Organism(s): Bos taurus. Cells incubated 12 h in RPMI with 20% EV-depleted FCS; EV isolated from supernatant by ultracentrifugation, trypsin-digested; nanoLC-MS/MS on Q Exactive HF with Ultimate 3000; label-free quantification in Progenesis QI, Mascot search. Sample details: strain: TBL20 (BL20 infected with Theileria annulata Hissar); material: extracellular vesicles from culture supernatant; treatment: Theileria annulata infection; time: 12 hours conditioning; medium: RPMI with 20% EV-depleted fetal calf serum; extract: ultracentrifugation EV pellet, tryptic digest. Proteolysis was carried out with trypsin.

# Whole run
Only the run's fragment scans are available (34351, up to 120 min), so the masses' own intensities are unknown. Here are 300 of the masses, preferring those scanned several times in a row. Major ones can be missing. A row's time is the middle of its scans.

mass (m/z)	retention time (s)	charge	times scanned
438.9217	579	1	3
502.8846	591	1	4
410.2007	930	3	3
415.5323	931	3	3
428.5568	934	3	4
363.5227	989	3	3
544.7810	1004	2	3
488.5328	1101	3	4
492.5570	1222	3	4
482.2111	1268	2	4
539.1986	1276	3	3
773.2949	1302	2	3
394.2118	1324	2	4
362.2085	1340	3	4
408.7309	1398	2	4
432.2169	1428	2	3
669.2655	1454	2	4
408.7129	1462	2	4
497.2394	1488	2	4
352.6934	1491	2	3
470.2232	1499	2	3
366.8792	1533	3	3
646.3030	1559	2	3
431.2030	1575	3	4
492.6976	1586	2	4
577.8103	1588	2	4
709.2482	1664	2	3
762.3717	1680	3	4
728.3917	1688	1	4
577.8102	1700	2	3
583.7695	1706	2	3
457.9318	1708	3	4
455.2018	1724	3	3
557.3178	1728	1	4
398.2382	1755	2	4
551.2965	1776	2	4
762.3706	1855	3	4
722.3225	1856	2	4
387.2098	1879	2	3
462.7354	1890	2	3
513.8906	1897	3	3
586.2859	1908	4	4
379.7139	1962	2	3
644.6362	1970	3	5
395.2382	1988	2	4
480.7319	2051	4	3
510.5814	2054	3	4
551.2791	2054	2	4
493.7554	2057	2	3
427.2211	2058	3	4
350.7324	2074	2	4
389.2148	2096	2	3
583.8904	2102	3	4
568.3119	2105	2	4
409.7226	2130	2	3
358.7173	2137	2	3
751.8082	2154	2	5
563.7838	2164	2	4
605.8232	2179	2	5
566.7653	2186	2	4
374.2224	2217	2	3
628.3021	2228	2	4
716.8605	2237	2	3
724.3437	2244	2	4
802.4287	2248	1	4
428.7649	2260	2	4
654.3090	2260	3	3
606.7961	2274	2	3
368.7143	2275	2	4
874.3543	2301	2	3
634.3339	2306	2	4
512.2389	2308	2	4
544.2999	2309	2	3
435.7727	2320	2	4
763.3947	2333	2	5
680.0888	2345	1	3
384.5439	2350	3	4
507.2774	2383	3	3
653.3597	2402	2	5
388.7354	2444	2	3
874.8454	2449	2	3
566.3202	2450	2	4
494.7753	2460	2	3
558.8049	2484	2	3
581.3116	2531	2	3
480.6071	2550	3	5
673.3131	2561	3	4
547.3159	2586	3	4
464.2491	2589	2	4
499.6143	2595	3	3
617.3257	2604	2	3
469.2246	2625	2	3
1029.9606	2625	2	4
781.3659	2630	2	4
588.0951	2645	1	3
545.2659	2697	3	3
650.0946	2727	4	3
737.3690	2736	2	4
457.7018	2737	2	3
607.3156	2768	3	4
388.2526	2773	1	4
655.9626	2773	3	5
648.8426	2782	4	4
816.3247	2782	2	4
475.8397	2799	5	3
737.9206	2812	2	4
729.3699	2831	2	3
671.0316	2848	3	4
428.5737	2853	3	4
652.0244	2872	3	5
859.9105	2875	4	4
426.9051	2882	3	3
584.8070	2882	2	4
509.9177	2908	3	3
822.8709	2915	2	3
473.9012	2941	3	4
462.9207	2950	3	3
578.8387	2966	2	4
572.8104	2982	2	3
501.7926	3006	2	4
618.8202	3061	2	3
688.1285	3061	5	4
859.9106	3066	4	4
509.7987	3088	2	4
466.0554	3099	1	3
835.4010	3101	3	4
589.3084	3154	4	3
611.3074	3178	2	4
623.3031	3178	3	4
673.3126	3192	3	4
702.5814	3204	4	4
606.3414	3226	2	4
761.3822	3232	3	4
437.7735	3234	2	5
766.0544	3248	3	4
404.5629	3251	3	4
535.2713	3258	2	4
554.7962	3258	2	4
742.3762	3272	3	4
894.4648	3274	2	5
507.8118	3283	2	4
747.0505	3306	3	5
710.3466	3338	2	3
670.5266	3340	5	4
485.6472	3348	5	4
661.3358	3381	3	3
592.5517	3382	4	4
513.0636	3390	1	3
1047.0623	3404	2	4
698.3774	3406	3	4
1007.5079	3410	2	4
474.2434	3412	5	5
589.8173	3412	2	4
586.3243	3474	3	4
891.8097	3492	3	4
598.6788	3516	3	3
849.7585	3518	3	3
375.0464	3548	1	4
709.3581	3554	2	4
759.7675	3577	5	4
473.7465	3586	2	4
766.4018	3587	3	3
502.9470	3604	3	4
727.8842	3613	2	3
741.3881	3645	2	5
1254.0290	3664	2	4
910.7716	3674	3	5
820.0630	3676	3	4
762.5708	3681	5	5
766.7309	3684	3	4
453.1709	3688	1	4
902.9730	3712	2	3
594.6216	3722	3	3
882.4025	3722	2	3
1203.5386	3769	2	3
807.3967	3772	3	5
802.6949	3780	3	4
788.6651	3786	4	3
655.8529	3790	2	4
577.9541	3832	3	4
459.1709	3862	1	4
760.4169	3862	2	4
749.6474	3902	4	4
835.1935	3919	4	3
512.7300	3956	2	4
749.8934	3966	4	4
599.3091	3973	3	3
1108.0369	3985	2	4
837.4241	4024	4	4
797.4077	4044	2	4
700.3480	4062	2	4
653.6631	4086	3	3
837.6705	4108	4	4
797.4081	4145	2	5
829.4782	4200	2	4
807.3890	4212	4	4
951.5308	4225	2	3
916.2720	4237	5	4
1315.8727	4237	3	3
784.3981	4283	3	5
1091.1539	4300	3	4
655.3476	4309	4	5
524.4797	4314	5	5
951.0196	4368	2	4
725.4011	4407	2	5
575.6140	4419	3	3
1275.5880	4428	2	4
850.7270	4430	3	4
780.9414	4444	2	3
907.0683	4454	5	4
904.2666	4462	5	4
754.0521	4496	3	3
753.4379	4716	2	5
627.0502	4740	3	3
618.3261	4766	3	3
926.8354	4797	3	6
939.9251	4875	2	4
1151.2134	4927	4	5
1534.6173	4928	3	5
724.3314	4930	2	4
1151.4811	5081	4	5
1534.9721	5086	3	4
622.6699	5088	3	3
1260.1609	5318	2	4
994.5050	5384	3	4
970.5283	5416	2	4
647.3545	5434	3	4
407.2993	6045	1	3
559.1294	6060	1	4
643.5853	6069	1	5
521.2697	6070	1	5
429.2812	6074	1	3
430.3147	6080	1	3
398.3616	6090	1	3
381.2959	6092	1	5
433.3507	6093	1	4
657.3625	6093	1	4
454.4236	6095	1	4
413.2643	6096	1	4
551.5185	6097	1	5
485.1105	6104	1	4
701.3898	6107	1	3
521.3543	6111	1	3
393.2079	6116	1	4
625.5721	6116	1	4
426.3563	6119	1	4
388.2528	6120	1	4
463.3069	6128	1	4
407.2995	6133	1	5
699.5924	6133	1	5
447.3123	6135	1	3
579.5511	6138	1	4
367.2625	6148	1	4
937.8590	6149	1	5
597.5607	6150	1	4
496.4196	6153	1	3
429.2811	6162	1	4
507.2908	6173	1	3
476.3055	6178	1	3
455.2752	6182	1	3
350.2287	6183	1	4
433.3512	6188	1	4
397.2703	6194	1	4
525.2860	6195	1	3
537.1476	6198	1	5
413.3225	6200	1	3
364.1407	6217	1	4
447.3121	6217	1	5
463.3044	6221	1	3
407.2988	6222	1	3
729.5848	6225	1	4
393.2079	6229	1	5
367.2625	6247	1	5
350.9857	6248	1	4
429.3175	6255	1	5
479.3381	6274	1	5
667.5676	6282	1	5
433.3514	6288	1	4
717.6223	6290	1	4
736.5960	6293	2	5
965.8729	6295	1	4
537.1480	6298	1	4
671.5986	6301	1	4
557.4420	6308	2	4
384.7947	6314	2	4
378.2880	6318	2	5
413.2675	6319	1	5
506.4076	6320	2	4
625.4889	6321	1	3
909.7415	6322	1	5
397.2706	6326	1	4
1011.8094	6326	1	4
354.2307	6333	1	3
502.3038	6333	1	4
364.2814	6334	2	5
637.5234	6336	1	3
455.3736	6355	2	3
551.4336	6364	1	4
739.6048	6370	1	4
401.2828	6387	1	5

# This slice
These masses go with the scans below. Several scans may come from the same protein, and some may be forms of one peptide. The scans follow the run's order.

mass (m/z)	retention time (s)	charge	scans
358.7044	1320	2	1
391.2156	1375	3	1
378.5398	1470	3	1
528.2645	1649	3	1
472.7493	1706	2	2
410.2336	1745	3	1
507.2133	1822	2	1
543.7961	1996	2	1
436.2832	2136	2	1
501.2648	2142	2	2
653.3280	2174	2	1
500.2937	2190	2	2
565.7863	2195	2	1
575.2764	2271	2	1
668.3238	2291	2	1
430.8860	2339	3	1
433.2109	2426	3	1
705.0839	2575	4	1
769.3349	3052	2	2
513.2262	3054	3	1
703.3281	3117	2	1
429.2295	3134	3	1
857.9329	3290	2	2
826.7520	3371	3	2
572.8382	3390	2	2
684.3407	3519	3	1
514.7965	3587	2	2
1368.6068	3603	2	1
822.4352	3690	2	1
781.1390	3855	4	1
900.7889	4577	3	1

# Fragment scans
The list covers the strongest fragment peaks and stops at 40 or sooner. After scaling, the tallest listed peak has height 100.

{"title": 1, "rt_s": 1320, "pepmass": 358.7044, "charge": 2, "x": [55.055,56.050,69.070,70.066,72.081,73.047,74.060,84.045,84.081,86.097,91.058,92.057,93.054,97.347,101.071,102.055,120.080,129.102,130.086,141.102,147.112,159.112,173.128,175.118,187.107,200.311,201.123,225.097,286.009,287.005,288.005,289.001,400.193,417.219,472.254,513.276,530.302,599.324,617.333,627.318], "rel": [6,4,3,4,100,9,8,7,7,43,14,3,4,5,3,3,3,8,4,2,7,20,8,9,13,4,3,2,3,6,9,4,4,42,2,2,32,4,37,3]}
Ions assigned:
  175.118 y1 +R
  417.219 y4 +GGQ
  530.302 y5 +L
  617.333 y6 +S
  187.107 b2 +VS
  400.193 y4-NH3
  513.276 y5-NH3
  599.324 y6-H2O
  159.112 a2
  173.128 int SL-CO
  201.123 int SL
  72.081 Imm-V
  84.045 Imm-Q-NH3
  86.097 Imm-L/I
  101.071 Imm-Q
Best candidate: VSLGGQR 98%

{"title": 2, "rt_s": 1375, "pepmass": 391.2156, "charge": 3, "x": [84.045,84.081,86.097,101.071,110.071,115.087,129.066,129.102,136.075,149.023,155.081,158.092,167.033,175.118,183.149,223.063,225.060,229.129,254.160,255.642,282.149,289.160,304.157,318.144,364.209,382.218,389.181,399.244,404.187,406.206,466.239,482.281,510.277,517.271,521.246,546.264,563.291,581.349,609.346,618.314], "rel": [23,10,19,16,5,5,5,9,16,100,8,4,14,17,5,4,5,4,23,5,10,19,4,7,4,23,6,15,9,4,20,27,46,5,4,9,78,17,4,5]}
Ions assigned:
  175.118 y1 +R
  466.239 y4 +GYA
  563.291 y5 +P
  282.149 y5 2+
  254.160 b2 +RP
  382.218 b3 +Q
  510.277 b4 +Q
  255.642 b4 2+
  609.346 b5 +V
  158.092 y1-NH3
  229.129 y2-NH3
  546.264 y5-NH3
  364.209 b3-H2O
  482.281 a4
  581.349 a5
  155.081 int PG
  318.144 int PGY
  389.181 int PGYA
  84.045 Imm-Q-NH3
  101.071 Imm-Q
  136.075 Imm-Y
Best candidate: RPQQVPGYAR 99%

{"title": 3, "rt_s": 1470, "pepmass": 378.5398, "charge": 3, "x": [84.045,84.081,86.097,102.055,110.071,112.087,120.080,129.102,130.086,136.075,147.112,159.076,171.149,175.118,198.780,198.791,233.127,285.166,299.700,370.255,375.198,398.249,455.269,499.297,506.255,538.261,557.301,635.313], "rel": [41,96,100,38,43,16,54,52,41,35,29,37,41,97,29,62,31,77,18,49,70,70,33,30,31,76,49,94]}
Ions assigned:
  175.118 y1 +R
  375.198 y3 +AE
  538.261 y4 +Y
  635.313 y5 +P
  285.166 b2 +RQ
  398.249 b3 +L
  499.297 b4 +T
  370.255 a3
  84.045 Imm-E-H2O
  86.097 Imm-L/I
  102.055 Imm-E
  112.087 Imm-R-NH3
  136.075 Imm-Y
Best candidate: RQLTPYAER 99%

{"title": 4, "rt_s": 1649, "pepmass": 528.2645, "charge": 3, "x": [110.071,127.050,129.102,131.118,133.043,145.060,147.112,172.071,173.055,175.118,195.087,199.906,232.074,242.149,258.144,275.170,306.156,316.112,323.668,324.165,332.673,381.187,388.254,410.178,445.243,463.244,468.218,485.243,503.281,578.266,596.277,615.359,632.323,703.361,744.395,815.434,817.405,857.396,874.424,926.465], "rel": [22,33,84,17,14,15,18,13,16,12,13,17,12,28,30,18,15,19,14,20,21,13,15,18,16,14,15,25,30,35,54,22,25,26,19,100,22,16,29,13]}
Ions assigned:
  147.112 y1 +K
  275.170 y2 +Q
  388.254 y3 +L
  503.281 y4 +D
  632.323 y5 +E
  703.361 y6 +A
  817.405 y7 +N
  874.424 y8 +G
  324.165 b3 +SVH
  381.187 b4 +G
  468.218 b5 +S
  596.277 b6 +Q
  129.102 y1-H2O
  258.144 y2-NH3
  857.396 y8-NH3
  306.156 b3-H2O
  578.266 b6-H2O
  127.050 int GS-H2O
  145.060 int GS
  172.071 int GN
  195.087 int HG
  242.149 int QL
  316.112 int AED
  410.178 int HGSQ
  110.071 Imm-H
Best candidate: SVHGSQLGNAEDLQK 99%

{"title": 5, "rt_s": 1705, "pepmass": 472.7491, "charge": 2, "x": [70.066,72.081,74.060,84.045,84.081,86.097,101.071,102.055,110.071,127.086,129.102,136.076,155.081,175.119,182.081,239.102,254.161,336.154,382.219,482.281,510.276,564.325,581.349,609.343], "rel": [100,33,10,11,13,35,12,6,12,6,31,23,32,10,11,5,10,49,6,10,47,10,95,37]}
Against scan 2, the neutral mass is about 227.14 Da lighter. The peaks in common include scan 2's b2, b3, b4 and b5. Moved by the same mass: scan 2's y4 to 239.102 (y2 here), y5 to 336.154 (y3 here).
Ions assigned:
  182.081 y1 +Y
  239.102 y2 +G
  336.154 y3 +P
  254.161 b2 +RP
  382.219 b3 +Q
  510.276 b4 +Q
  609.343 b5 +V
  482.281 a4
  581.349 a5
  127.086 int PG-CO
  155.081 int PG
  70.066 Imm-P
  72.081 Imm-V
  84.045 Imm-Q-NH3
  101.071 Imm-Q
  136.076 Imm-Y
Best candidate: RPQQVPGY 99%

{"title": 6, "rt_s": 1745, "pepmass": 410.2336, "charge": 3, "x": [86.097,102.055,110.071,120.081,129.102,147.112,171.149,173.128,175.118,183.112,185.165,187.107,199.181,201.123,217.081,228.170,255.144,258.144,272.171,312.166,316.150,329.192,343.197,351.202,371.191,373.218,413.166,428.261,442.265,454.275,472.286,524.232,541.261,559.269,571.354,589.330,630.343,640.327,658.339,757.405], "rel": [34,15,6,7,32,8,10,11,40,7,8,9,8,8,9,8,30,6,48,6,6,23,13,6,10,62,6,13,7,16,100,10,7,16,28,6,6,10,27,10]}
Ions assigned:
  175.118 y1 +R
  272.171 y2 +P
  373.218 y3 +T
  472.286 y4 +V
  571.354 y5 +V
  228.170 b2 +VK
  343.197 b3 +D
  442.265 b4 +V
  658.339 b6 +SE
  757.405 b7 +V
  255.144 y2-NH3
  454.275 y4-H2O
  640.327 b6-H2O
  630.343 a6
  173.128 int VT-CO
  183.112 int VT-H2O
  187.107 int VS
  201.123 int VT
  217.081 int SE
  316.150 int VSE
  102.055 Imm-E
Best candidate: VKDVSEVVTPR 98%

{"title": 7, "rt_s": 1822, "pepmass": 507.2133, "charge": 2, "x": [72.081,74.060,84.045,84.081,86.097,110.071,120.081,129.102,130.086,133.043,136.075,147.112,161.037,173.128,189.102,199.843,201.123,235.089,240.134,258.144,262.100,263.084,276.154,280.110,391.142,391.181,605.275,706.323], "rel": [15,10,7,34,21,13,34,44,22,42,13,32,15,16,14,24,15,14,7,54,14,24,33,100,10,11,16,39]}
Ions assigned:
  147.112 y1 +K
  276.154 y2 +E
  391.181 y3 +D
  605.275 y5 +VD
  706.323 y6 +T
  129.102 y1-H2O
  130.086 y1-NH3
  258.144 y2-H2O
  391.142 b3-H2O
  133.043 a1
  280.110 a2
  173.128 int TV-CO
  201.123 int TV
  72.081 Imm-V
  74.060 Imm-T
  84.045 Imm-E-H2O
  84.081 Imm-K-NH3
  120.081 Imm-F
Best candidate: C[+57.0215]FTVDDEK 99%

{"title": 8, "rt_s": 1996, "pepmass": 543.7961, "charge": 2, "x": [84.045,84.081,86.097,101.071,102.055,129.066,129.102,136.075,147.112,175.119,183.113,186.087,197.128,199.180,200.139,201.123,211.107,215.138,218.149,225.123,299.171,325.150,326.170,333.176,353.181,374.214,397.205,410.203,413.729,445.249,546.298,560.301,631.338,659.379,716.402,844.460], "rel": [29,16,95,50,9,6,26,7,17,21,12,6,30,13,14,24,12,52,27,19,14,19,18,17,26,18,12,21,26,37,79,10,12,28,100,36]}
Ions assigned:
  175.119 y1 +R
  374.214 y3 +AQ
  445.249 y4 +A
  546.298 y5 +T
  659.379 y6 +L
  716.402 y7 +G
  844.460 y8 +Q
  413.729 y8-H2O 2+
  225.123 b2-H2O
  353.181 b3-H2O
  410.203 b4-H2O
  102.055 a1
  215.138 a2
  186.087 int QG
  299.171 int LQG
  84.045 Imm-E-H2O
  86.097 Imm-L/I
  101.071 Imm-Q
Best candidate: ELQGLTAAQR 99%

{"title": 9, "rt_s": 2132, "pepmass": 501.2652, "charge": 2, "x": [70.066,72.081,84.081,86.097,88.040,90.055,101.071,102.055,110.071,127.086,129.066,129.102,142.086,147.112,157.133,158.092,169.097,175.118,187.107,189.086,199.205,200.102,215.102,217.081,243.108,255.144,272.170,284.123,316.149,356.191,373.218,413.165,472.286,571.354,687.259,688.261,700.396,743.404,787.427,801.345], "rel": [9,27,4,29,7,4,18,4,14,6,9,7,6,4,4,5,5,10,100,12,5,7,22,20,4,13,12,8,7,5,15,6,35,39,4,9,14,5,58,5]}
Against scan 6, this peptide measures about 227.16 Da lighter. The peaks in common include scan 6's y1, y2, y3, y4 and y5. Moved by the same mass: that scan's b4 to 215.102 (b2 here).
Ions assigned:
  175.118 y1 +R
  272.170 y2 +P
  373.218 y3 +T
  472.286 y4 +V
  571.354 y5 +V
  700.396 y6 +E
  787.427 y7 +S
  215.102 b2 +DV
  158.092 y1-NH3
  255.144 y2-NH3
  356.191 y3-NH3
  284.123 b3-H2O
  413.165 b4-H2O
  88.040 a1
  187.107 a2
  189.086 int SE-CO
  217.081 int SE
  316.149 int VSE
  70.066 Imm-P
  72.081 Imm-V
  102.055 Imm-E
Best candidate: DVSEVVTPR 99%

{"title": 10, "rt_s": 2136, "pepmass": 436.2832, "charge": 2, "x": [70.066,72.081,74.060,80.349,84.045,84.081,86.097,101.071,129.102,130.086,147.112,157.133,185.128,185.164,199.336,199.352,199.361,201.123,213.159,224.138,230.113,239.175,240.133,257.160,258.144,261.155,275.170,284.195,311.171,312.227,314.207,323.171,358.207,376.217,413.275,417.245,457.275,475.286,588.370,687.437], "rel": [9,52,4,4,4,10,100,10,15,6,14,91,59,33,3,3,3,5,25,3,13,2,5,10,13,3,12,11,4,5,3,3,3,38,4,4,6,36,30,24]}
Ions assigned:
  147.112 y1 +K
  275.170 y2 +Q
  376.217 y3 +T
  475.286 y4 +V
  588.370 y5 +I
  687.437 y6 +V
  185.128 b2 +AL
  284.195 b3 +V
  129.102 y1-H2O
  130.086 y1-NH3
  257.160 y2-H2O
  258.144 y2-NH3
  358.207 y3-H2O
  457.275 y4-H2O
  157.133 a2
  185.164 int LV-CO
  201.123 int VT
  213.159 int LV
  230.113 int TQ
  312.227 int VIV
  314.207 int IVT
  413.275 int VIVT
  72.081 Imm-V
  74.060 Imm-T
  84.045 Imm-Q-NH3
  84.081 Imm-K-NH3
  86.097 Imm-L/I
  101.071 Imm-Q
Best candidate: ALVIVTQK 99%

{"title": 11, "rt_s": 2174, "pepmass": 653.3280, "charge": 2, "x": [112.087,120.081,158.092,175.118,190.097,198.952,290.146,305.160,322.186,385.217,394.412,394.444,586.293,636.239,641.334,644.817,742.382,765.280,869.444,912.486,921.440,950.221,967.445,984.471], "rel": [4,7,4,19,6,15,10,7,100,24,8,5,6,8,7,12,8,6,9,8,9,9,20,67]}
Ions assigned:
  175.118 y1 +R
  322.186 y2 +F
  921.440 y7
  385.217 b3 +RLD
  641.334 b5 +QQ
  869.444 b7 +VE
  984.471 b8 +D
  158.092 y1-NH3
  305.160 y2-NH3
  967.445 b8-NH3
  644.817 precursor-NH3 2+
  112.087 Imm-R-NH3
  120.081 Imm-F
Best candidate: RLDQQVEDFR 99%

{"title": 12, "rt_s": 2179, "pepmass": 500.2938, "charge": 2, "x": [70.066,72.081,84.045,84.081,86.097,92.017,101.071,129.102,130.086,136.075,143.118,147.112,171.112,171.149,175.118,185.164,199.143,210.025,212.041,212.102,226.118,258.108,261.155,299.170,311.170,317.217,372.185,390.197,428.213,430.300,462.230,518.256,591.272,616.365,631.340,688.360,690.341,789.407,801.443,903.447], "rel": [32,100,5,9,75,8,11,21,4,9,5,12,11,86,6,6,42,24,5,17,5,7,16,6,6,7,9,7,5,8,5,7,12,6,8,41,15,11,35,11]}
Ions assigned:
  147.112 y1 +K
  261.155 y2 +N
  390.197 y3 +E
  518.256 y4 +Q
  631.340 y5 +L
  688.360 y6 +G
  801.443 y7 +I
  199.143 b2 +VV
  129.102 y1-H2O
  130.086 y1-NH3
  372.185 y3-H2O
  171.149 a2
  143.118 int IG-CO
  171.112 int IG
  258.108 int QE
  299.170 int GLQ
  428.213 int GLQE
  72.081 Imm-V
  84.045 Imm-E-H2O
  84.081 Imm-K-NH3
  86.097 Imm-L/I
  101.071 Imm-Q
Best candidate: VVIGLQENK 99%

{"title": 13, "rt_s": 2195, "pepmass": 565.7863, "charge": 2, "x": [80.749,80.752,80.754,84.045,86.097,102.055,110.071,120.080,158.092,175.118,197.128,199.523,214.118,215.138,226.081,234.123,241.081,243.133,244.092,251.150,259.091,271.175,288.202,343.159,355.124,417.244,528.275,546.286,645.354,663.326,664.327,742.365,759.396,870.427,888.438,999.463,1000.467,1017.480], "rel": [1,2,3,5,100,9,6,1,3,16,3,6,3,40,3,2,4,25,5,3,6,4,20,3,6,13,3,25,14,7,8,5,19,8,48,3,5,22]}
Ions assigned:
  175.118 y1 +R
  288.202 y2 +L
  417.244 y3 +E
  546.286 y4 +E
  645.354 y5 +V
  759.396 y6 +N
  888.438 y7 +E
  1017.480 y8 +E
  243.133 b2 +IE
  158.092 y1-NH3
  271.175 y2-NH3
  528.275 y4-H2O
  742.365 y6-NH3
  870.427 y7-H2O
  999.463 y8-H2O
  215.138 a2
  214.118 int NV
  226.081 int EN-H2O
  241.081 int EE-H2O
  244.092 int EN
  259.091 int EE
  343.159 int ENV
  84.045 Imm-E-H2O
  86.097 Imm-L/I
  102.055 Imm-E
Best candidate: IEENVEELR 99%

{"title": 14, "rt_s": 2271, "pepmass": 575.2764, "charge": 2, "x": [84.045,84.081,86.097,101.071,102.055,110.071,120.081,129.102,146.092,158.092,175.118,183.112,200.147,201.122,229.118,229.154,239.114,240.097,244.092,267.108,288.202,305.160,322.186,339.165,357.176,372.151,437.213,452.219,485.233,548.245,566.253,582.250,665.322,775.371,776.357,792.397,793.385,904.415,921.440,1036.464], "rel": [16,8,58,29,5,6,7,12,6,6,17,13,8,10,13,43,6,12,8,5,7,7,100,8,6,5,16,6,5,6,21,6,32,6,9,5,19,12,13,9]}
Relative to scan 11, this peptide measures about 156.10 Da lighter. The peaks in common include scan 11's y1, y2 and y7. Shifted by that mass: scan 11's b3 to 229.118 (b2 here), b5 to 485.233 (b4 here).
Ions assigned:
  175.118 y1 +R
  322.186 y2 +F
  437.213 y3 +D
  566.253 y4 +E
  665.322 y5 +V
  793.385 y6 +Q
  921.440 y7 +Q
  1036.464 y8 +D
  229.118 b2 +LD
  357.176 b3 +Q
  485.233 b4 +Q
  158.092 y1-NH3
  305.160 y2-NH3
  548.245 y4-H2O
  775.371 y6-H2O
  776.357 y6-NH3
  904.415 y7-NH3
  452.219 y7-H2O 2+
  339.165 b3-H2O
  201.122 a2
  244.092 int DQ
  372.151 int DQQ
  84.045 Imm-E-H2O
  86.097 Imm-L/I
  101.071 Imm-Q
  102.055 Imm-E
  120.081 Imm-F
Best candidate: LDQQVEDFR 99%

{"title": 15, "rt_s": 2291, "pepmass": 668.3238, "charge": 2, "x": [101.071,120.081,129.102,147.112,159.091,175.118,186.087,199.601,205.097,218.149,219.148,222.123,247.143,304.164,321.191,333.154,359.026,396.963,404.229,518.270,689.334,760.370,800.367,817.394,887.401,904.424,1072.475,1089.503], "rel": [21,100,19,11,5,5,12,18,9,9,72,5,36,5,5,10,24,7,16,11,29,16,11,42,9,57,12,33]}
Ions assigned: no assignments
Best candidate: not identified

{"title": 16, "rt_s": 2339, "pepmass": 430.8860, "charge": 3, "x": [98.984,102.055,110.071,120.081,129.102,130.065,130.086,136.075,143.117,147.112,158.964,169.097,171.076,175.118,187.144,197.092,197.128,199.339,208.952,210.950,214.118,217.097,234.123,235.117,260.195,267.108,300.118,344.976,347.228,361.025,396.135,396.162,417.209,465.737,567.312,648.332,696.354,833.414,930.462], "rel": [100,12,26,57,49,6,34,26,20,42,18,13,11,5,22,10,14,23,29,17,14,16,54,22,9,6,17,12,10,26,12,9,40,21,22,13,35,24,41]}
Ions assigned:
  147.112 y1 +K
  260.195 y2 +L
  347.228 y3 +S
  567.312 y5 +GY
  696.354 y6 +E
  833.414 y7 +H
  417.209 y7 2+
  930.462 y8 +P
  465.737 y8 2+
  214.118 b2 +VN
  129.102 y1-H2O
  130.086 y1-NH3
  197.092 b2-NH3
  235.117 int PH
  267.108 int HE
  102.055 Imm-E
  110.071 Imm-H
  120.081 Imm-F
  136.075 Imm-Y
Best candidate: VNFPHEGYSLK 99%

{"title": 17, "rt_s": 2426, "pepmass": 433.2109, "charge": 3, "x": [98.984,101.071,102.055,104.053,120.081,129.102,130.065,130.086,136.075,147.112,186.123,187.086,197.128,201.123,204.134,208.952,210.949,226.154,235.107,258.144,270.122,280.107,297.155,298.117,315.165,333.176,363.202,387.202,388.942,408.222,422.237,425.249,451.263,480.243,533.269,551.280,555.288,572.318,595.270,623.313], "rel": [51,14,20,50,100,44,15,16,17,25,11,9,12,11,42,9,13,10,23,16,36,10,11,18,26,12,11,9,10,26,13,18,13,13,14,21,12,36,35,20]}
Ions assigned:
  147.112 y1 +K
  204.134 y2 +G
  333.176 y3 +E
  480.243 y4 +F
  595.270 y5 +D
  226.154 b2 +KP
  425.249 b4 +AQ
  572.318 b5 +F
  129.102 y1-H2O
  130.086 y1-NH3
  186.123 y2-H2O
  315.165 y3-H2O
  408.222 b4-NH3
  555.288 b5-NH3
  297.155 int PAQ
  101.071 Imm-Q
  102.055 Imm-E
  104.053 Imm-M
  120.081 Imm-F
Best candidate: KPAQFMDFEGK 99%

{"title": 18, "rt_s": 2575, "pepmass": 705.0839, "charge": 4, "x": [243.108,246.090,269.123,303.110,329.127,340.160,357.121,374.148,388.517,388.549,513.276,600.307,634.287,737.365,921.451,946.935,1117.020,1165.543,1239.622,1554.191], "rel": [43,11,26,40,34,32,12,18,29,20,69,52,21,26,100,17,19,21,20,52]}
Ions assigned:
  513.276 y5
  600.307 y6 +S
  737.365 y7 +H
  921.451 y9 +PS
  246.090 b2 +MN
  303.110 b3 +G
  374.148 b4 +A
  357.121 b4-NH3
  243.108 int NGA
  269.123 int PGN
  340.160 int PGNA
Best candidate: MNGALPGNAVEQEHEGFLPSHSPSPGR selected as M+2 45% / MNGALPGN[+0.9840]AVEQEHEGFLPSHSPSPGR selected as M+1 35% / MNGALPGNAVEQ[+0.9840]EHEGFLPSHSPSPGR selected as M+1 5%
A deamidated peptide is hard to tell from a heavier isotope of the unmodified one.

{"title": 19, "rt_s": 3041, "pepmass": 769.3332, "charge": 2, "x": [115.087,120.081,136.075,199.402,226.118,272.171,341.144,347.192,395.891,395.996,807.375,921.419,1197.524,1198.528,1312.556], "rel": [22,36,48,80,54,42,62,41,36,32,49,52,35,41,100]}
Ions assigned:
  272.171 y2 +PR
  807.375 y6
  921.419 y7 +N
  1197.524 y9 +FE
  1312.556 y10 +D
  226.118 b2 +PQ
  341.144 b3 +D
  120.081 Imm-F
  136.075 Imm-Y
  1198.528 y9 isotope
Best candidate: PQDFENGEYWPR 85% / anything else 15%

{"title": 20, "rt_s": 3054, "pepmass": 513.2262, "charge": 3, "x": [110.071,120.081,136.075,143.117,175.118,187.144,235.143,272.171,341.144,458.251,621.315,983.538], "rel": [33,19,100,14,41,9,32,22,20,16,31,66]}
Ions assigned:
  175.118 y1 +R
  272.171 y2 +P
  458.251 y3 +W
  621.315 y4 +Y
  341.144 b3 +PQD
  120.081 Imm-F
  136.075 Imm-Y
Best candidate: PQDFENGEYWPR 90%

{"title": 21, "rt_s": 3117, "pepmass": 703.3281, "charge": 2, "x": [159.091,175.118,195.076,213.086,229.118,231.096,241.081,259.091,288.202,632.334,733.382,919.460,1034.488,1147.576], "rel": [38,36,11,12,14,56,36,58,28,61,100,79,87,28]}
Ions assigned:
  175.118 y1 +R
  288.202 y2 +L
  632.334 y5 +TNE
  733.382 y6 +T
  919.460 y7 +W
  1034.488 y8 +D
  1147.576 y9 +I
  259.091 b2 +EE
  241.081 b2-H2O
  231.096 a2
  229.118 int ID
  159.091 Imm-W
Best candidate: EEIDWTTNELR 95%

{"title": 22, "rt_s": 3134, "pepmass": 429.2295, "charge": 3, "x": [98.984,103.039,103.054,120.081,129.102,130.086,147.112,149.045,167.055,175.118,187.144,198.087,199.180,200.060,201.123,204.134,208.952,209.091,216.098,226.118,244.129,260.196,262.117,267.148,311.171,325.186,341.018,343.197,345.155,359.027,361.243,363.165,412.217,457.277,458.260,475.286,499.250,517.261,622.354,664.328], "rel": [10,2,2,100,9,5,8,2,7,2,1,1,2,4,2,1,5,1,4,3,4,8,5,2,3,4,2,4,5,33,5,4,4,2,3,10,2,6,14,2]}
Ions assigned:
  147.112 y1 +K
  260.196 y2 +L
  361.243 y3 +T
  475.286 y4 +N
  622.354 y5 +F
  244.129 b2 +DK
  343.197 b3 +V
  517.261 b5 +SS
  664.328 b6 +F
  129.102 y1-H2O
  130.086 y1-NH3
  457.277 y4-H2O
  458.260 y4-NH3
  226.118 b2-H2O
  325.186 b3-H2O
  412.217 b4-H2O
  499.250 b5-H2O
  198.087 int NT-H2O
  216.098 int NT
  262.117 int FN
  345.155 int FNT-H2O
  363.165 int FNT
  120.081 Imm-F
Best candidate: DKVSSFFNTLK 99%

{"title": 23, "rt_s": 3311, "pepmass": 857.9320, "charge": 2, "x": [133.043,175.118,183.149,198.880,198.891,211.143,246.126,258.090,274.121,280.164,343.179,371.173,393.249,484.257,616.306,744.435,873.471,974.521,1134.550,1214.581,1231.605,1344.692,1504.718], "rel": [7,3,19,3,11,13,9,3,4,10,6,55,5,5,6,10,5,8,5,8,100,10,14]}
Ions assigned:
  175.118 y1 +R
  744.435 y7
  873.471 y8 +E
  974.521 y9 +T
  1134.550 y10 +C[+57.0215]
  1231.605 y11 +P
  616.306 y11 2+
  1344.692 y12 +L
  1504.718 y13 +C[+57.0215]
  211.143 b2 +PI
  371.173 b3 +C[+57.0215]
  484.257 b4 +L
  1214.581 y11-NH3
  183.149 a2
  343.179 a3
  246.126 int IC[+57.0215]-CO
  258.090 int PC[+57.0215]
  274.121 int IC[+57.0215]
  133.043 Imm-C(cam)
Best candidate: PIC[+57.0215]LPC[+57.0215]TEGSIQALR 99%

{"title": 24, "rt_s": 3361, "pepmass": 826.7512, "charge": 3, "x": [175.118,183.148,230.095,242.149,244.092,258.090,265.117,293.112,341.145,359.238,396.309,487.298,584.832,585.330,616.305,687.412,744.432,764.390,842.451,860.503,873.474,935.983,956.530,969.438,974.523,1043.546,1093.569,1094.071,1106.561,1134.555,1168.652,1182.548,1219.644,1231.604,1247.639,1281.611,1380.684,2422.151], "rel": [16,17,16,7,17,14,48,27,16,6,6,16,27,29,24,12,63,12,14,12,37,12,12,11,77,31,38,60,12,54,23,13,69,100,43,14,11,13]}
Compared with scan 23, this peptide measures about 763.38 Da heavier. Recurring here: scan 23's y1, y7, y8, y11 and y11 2+. Moved by the same mass: that scan's b2 to 974.523 (b8 here), b3 to 1134.555 (b9 here), b4 to 1247.639 (b10 here).
Ions assigned:
  175.118 y1 +R
  359.238 y3 +AL
  487.298 y4 +Q
  687.412 y6 +SI
  744.432 y7 +G
  873.474 y8 +E
  1231.604 y11 +PC[+57.0215]T
  616.305 y11 2+
  935.983 y16 2+
  1093.569 y19 2+ +TTI
  293.112 b2 +YE
  764.390 b6
  974.523 b8 +PI
  1134.555 b9 +C[+57.0215]
  1247.639 b10 +L
  265.117 a2
  1106.561 a9
  1219.644 a10
  230.095 int PC[+57.0215]-CO
  242.149 int IQ
  258.090 int PC[+57.0215]
  1094.071 y19 2+ isotope
Best candidate: YETTIRPIC[+57.0215]LPC[+57.0215]TEGSIQALR 99%

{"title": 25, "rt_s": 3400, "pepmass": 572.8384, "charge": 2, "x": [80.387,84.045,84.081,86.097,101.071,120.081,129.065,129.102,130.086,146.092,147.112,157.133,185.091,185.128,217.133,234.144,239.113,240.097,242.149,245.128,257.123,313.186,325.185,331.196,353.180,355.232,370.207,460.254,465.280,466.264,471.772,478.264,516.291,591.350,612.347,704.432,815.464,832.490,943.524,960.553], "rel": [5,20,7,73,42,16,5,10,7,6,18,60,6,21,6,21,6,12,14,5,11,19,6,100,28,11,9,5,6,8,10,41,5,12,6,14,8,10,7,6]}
Ions assigned:
  147.112 y1 +K
  234.144 y2 +S
  331.196 y3 +P
  478.264 y4 +F
  591.350 y5 +L
  704.432 y6 +L
  832.490 y7 +Q
  960.553 y8 +Q
  185.128 b2 +AL
  313.186 b3 +Q
  129.102 y1-H2O
  130.086 y1-NH3
  460.254 y4-H2O
  815.464 y7-NH3
  943.524 y8-NH3
  471.772 y8-H2O 2+
  157.133 a2
  185.091 int PS
  217.133 int FP-CO
  242.149 int LQ
  245.128 int FP
  257.123 int QQ
  355.232 int QLL
  370.207 int LQQ
  84.045 Imm-Q-NH3
  84.081 Imm-K-NH3
  86.097 Imm-L/I
  101.071 Imm-Q
  120.081 Imm-F
Best candidate: ALQQLLFPSK 99%

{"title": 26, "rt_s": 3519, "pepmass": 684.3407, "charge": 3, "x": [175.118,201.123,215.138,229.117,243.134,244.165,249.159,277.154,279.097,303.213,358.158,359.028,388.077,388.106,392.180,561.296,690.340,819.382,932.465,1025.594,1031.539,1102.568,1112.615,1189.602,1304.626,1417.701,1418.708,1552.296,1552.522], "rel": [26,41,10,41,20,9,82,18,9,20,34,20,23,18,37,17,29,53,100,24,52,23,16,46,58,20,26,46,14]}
Ions assigned:
  175.118 y1 +R
  303.213 y2 +K
  561.296 y4 +EE
  690.340 y5 +E
  819.382 y6 +E
  932.465 y7 +L
  1031.539 y8 +V
  1102.568 y9 +A
  1189.602 y10 +S
  1304.626 y11 +D
  1417.701 y12 +L
  277.154 b2 +LY
  392.180 b3 +D
  249.159 a2
  201.123 int DL-CO
  215.138 int LE-CO
  229.117 int DL
  243.134 int LE
  279.097 int YD
  358.158 int DLE
  1418.708 y12 isotope
Best candidate: LYDLELDSAVLEEEEKR 99%

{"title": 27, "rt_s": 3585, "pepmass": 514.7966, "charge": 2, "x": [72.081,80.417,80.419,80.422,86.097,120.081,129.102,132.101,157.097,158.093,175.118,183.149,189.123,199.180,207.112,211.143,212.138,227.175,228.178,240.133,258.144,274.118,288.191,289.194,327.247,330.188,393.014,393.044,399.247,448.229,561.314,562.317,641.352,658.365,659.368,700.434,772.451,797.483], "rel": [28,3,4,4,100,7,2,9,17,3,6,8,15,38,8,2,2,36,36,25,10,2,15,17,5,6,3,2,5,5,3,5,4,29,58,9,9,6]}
Ions assigned:
  175.118 y1 +R
  448.229 y3 +SW
  561.314 y4 +I
  658.365 y5 +P
  258.144 b3 +GSI
  158.093 y1-NH3
  240.133 b3-H2O
  86.097 Imm-L/I
Best candidate: GSILPISWR 98%

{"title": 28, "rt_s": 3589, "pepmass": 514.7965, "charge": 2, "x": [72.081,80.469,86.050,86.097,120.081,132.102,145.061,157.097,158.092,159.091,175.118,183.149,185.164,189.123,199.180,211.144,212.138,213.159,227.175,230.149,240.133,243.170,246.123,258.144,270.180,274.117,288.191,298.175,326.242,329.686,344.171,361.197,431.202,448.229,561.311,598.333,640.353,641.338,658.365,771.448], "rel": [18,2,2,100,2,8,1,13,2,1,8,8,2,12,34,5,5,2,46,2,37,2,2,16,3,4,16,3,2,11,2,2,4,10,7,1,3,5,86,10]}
Same precursor as scan 27 and at about the same time. Shared peaks include that scan's b3, y1, y3, y4 and y5.
Ions assigned:
  175.118 y1 +R
  361.197 y2 +W
  448.229 y3 +S
  561.311 y4 +I
  658.365 y5 +P
  329.686 y5 2+
  771.448 y6 +L
  145.061 b2 +GS
  258.144 b3 +I
  158.092 y1-NH3
  344.171 y2-NH3
  431.202 y3-NH3
  640.353 y5-H2O
  641.338 y5-NH3
  240.133 b3-H2O
  230.149 a3
  183.149 int LP-CO
  199.180 int IL-CO
  211.144 int LP
  227.175 int IL
  246.123 int SW-CO
  274.117 int SW
  298.175 int PIS
  86.097 Imm-L/I
  159.091 Imm-W
Best candidate: GSILPISWR 99%

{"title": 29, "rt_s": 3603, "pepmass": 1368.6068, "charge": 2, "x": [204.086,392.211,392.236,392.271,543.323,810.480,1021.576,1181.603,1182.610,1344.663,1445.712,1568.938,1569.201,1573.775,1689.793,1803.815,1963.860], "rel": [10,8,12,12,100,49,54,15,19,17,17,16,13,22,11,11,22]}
Ions assigned:
  543.323 y5
  810.480 y8 +PGI
  1021.576 y10 +PN
  1181.603 y11 +C[+57.0215]
  1344.663 y12 +Y
  1445.712 y13 +T
  1573.775 y15 +GA
  1803.815 y17 +DD
  1963.860 y18 +C[+57.0215]
  1182.610 y11 isotope
Best candidate: WDGETAIC[+57.0215]DDGATYC[+57.0215]PNPGIPLGTR 90%

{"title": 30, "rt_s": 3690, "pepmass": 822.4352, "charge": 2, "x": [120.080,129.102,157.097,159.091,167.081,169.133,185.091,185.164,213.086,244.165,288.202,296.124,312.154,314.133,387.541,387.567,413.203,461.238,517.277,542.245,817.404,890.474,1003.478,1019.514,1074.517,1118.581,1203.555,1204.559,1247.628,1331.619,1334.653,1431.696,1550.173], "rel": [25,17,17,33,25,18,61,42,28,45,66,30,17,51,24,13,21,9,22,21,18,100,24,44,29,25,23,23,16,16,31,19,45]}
Ions assigned:
  244.165 y2 +PK
  517.277 y4 +SW
  890.474 y7 +PLY
  1019.514 y8 +E
  1118.581 y9 +V
  1247.628 y10 +E
  1334.653 y11 +S
  1431.696 y12 +P
  129.102 y1-H2O
  185.164 a2
  296.124 int PSE-H2O
  314.133 int PSE
  413.203 int VPSE
  461.238 int PLYS
  542.245 int PSEVE
  159.091 Imm-W
Best candidate: IVPSEVEPLYSWPK 99%

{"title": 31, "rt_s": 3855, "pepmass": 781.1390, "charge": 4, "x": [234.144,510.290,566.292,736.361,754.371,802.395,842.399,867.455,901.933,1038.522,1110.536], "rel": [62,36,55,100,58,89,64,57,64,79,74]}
Ions assigned:
  234.144 y2 +SK
  510.290 y4 +YL
  802.395 y6 +YE
  1038.522 y8 +HV
  566.292 b5
  754.371 b7 +ST
  867.455 b8 +L
  1110.536 b10 +QD
  842.399 y13-NH3 2+
  736.361 b7-H2O
Best candidate: VEIHSSTLQDPLTQEYELHVYEYLSK 90%

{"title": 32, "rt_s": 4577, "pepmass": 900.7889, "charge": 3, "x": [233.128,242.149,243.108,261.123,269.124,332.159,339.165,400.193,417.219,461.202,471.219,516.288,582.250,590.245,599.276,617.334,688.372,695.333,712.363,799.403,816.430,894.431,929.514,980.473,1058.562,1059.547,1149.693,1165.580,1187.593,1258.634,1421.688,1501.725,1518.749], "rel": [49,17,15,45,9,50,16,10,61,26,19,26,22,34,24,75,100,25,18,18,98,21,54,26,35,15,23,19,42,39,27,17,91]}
Ions assigned:
  417.219 y3 +NQR
  516.288 y4 +V
  617.334 y5 +T
  688.372 y6 +A
  816.430 y7 +Q
  929.514 y8 +L
  1058.562 y9 +E
  1187.593 y10 +E
  1258.634 y11 +A
  1421.688 y12 +Y
  1518.749 y13 +P
  243.108 b2 +QN
  471.219 b4 +LD
  599.276 b5 +Q
  712.363 b6 +L
  400.193 y3-NH3
  799.403 y7-NH3
  1501.725 y13-NH3
  339.165 b3-NH3
  582.250 b5-NH3
  695.333 b6-NH3
  894.431 b8-NH3
  980.473 b9-H2O
  1165.580 b11-NH3
  233.128 int PY-CO
  242.149 int QL
  261.123 int PY
  332.159 int APY
  461.202 int PYAE
  590.245 int PYAEE
Best candidate: QNLDQLQASLAPYAEELQATVNQR 99%

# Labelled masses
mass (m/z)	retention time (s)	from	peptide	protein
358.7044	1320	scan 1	VSLGGQR	CFB
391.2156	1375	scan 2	RPQQVPGYAR	CFB
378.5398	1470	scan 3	RQLTPYAER	a variant or close relative of APOA4
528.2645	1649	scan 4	SVHGSQLGNAEDLQK	APOA4
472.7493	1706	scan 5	RPQQVPGY	CFB
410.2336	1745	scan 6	VKDVSEVVTPR	CFB
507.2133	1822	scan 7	C[+57.0215]FTVDDEK	CFB
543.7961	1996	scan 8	ELQGLTAAQR	TMC6
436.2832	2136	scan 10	ALVIVTQK	SLAMF7
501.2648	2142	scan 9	DVSEVVTPR	CFB
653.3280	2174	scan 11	RLDQQVEDFR	APOA4
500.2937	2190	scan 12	VVIGLQENK	SLAMF7
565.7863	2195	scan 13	IEENVEELR	APOA4
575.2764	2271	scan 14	LDQQVEDFR	APOA4
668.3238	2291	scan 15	unknown	-
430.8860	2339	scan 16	VNFPHEGYSLK	SLAMF7
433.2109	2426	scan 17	KPAQFMDFEGK	SLC38A5
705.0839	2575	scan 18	MNGALPGNAVEQEHEGFLPSHSPSPGR selected as M+2 (uncertain)	SLC38A5
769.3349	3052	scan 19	PQDFENGEYWPR	CFB
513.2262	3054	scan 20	PQDFENGEYWPR	CFB
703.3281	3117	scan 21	EEIDWTTNELR	STX6
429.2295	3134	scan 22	DKVSSFFNTLK	APOA4
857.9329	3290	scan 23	PIC[+57.0215]LPC[+57.0215]TEGSIQALR	CFB
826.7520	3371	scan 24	YETTIRPIC[+57.0215]LPC[+57.0215]TEGSIQALR	CFB
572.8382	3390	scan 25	ALQQLLFPSK	SLC38A5
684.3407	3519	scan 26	LYDLELDSAVLEEEEKR	TMC6
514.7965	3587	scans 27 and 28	GSILPISWR	SLAMF7
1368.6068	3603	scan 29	WDGETAIC[+57.0215]DDGATYC[+57.0215]PNPGIPLGTR	CFB
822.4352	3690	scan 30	IVPSEVEPLYSWPK	SLC38A5
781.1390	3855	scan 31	VEIHSSTLQDPLTQEYELHVYEYLSK	SLAMF7
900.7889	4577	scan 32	QNLDQLQASLAPYAEELQATVNQR	APOA4

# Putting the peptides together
- Scans 1, 2, 5, 6, 7, 9, 19, 20, 23, 24 and 29: 10 peptides of Complement factor B (CFB, P81187). These scans cover residues 106-117, 151-175, 527-534, 539-545, 588-608, 669-679 and 727-736 of its 761 residues.
- Scans 3, 4, 11, 13, 14, 22 and 32: 7 peptides of Apolipoprotein A-IV (APOA4, Q32PJ2) or of its close relatives.
- Scans 8 and 26: 2 peptides of Transmembrane channel-like protein (TMC6, A0ABI0NQB8). These scans cover residues 139-155 and 161-170 of its 822 residues.
- Scans 10, 12, 16, 27, 28 and 31: 5 peptides of SLAM family member 7 (SLAMF7, F1MIE5). These scans cover residues 70-77, 83-93, 107-132, 135-143 and 179-187 of its 336 residues.
- Scans 17, 18, 25 and 30: 4 peptides of Sodium-coupled neutral amino acid transporter 5 (SLC38A5, Q5E9S9). These scans cover residues 16-53, 366-375 and 430-443 of its 478 residues.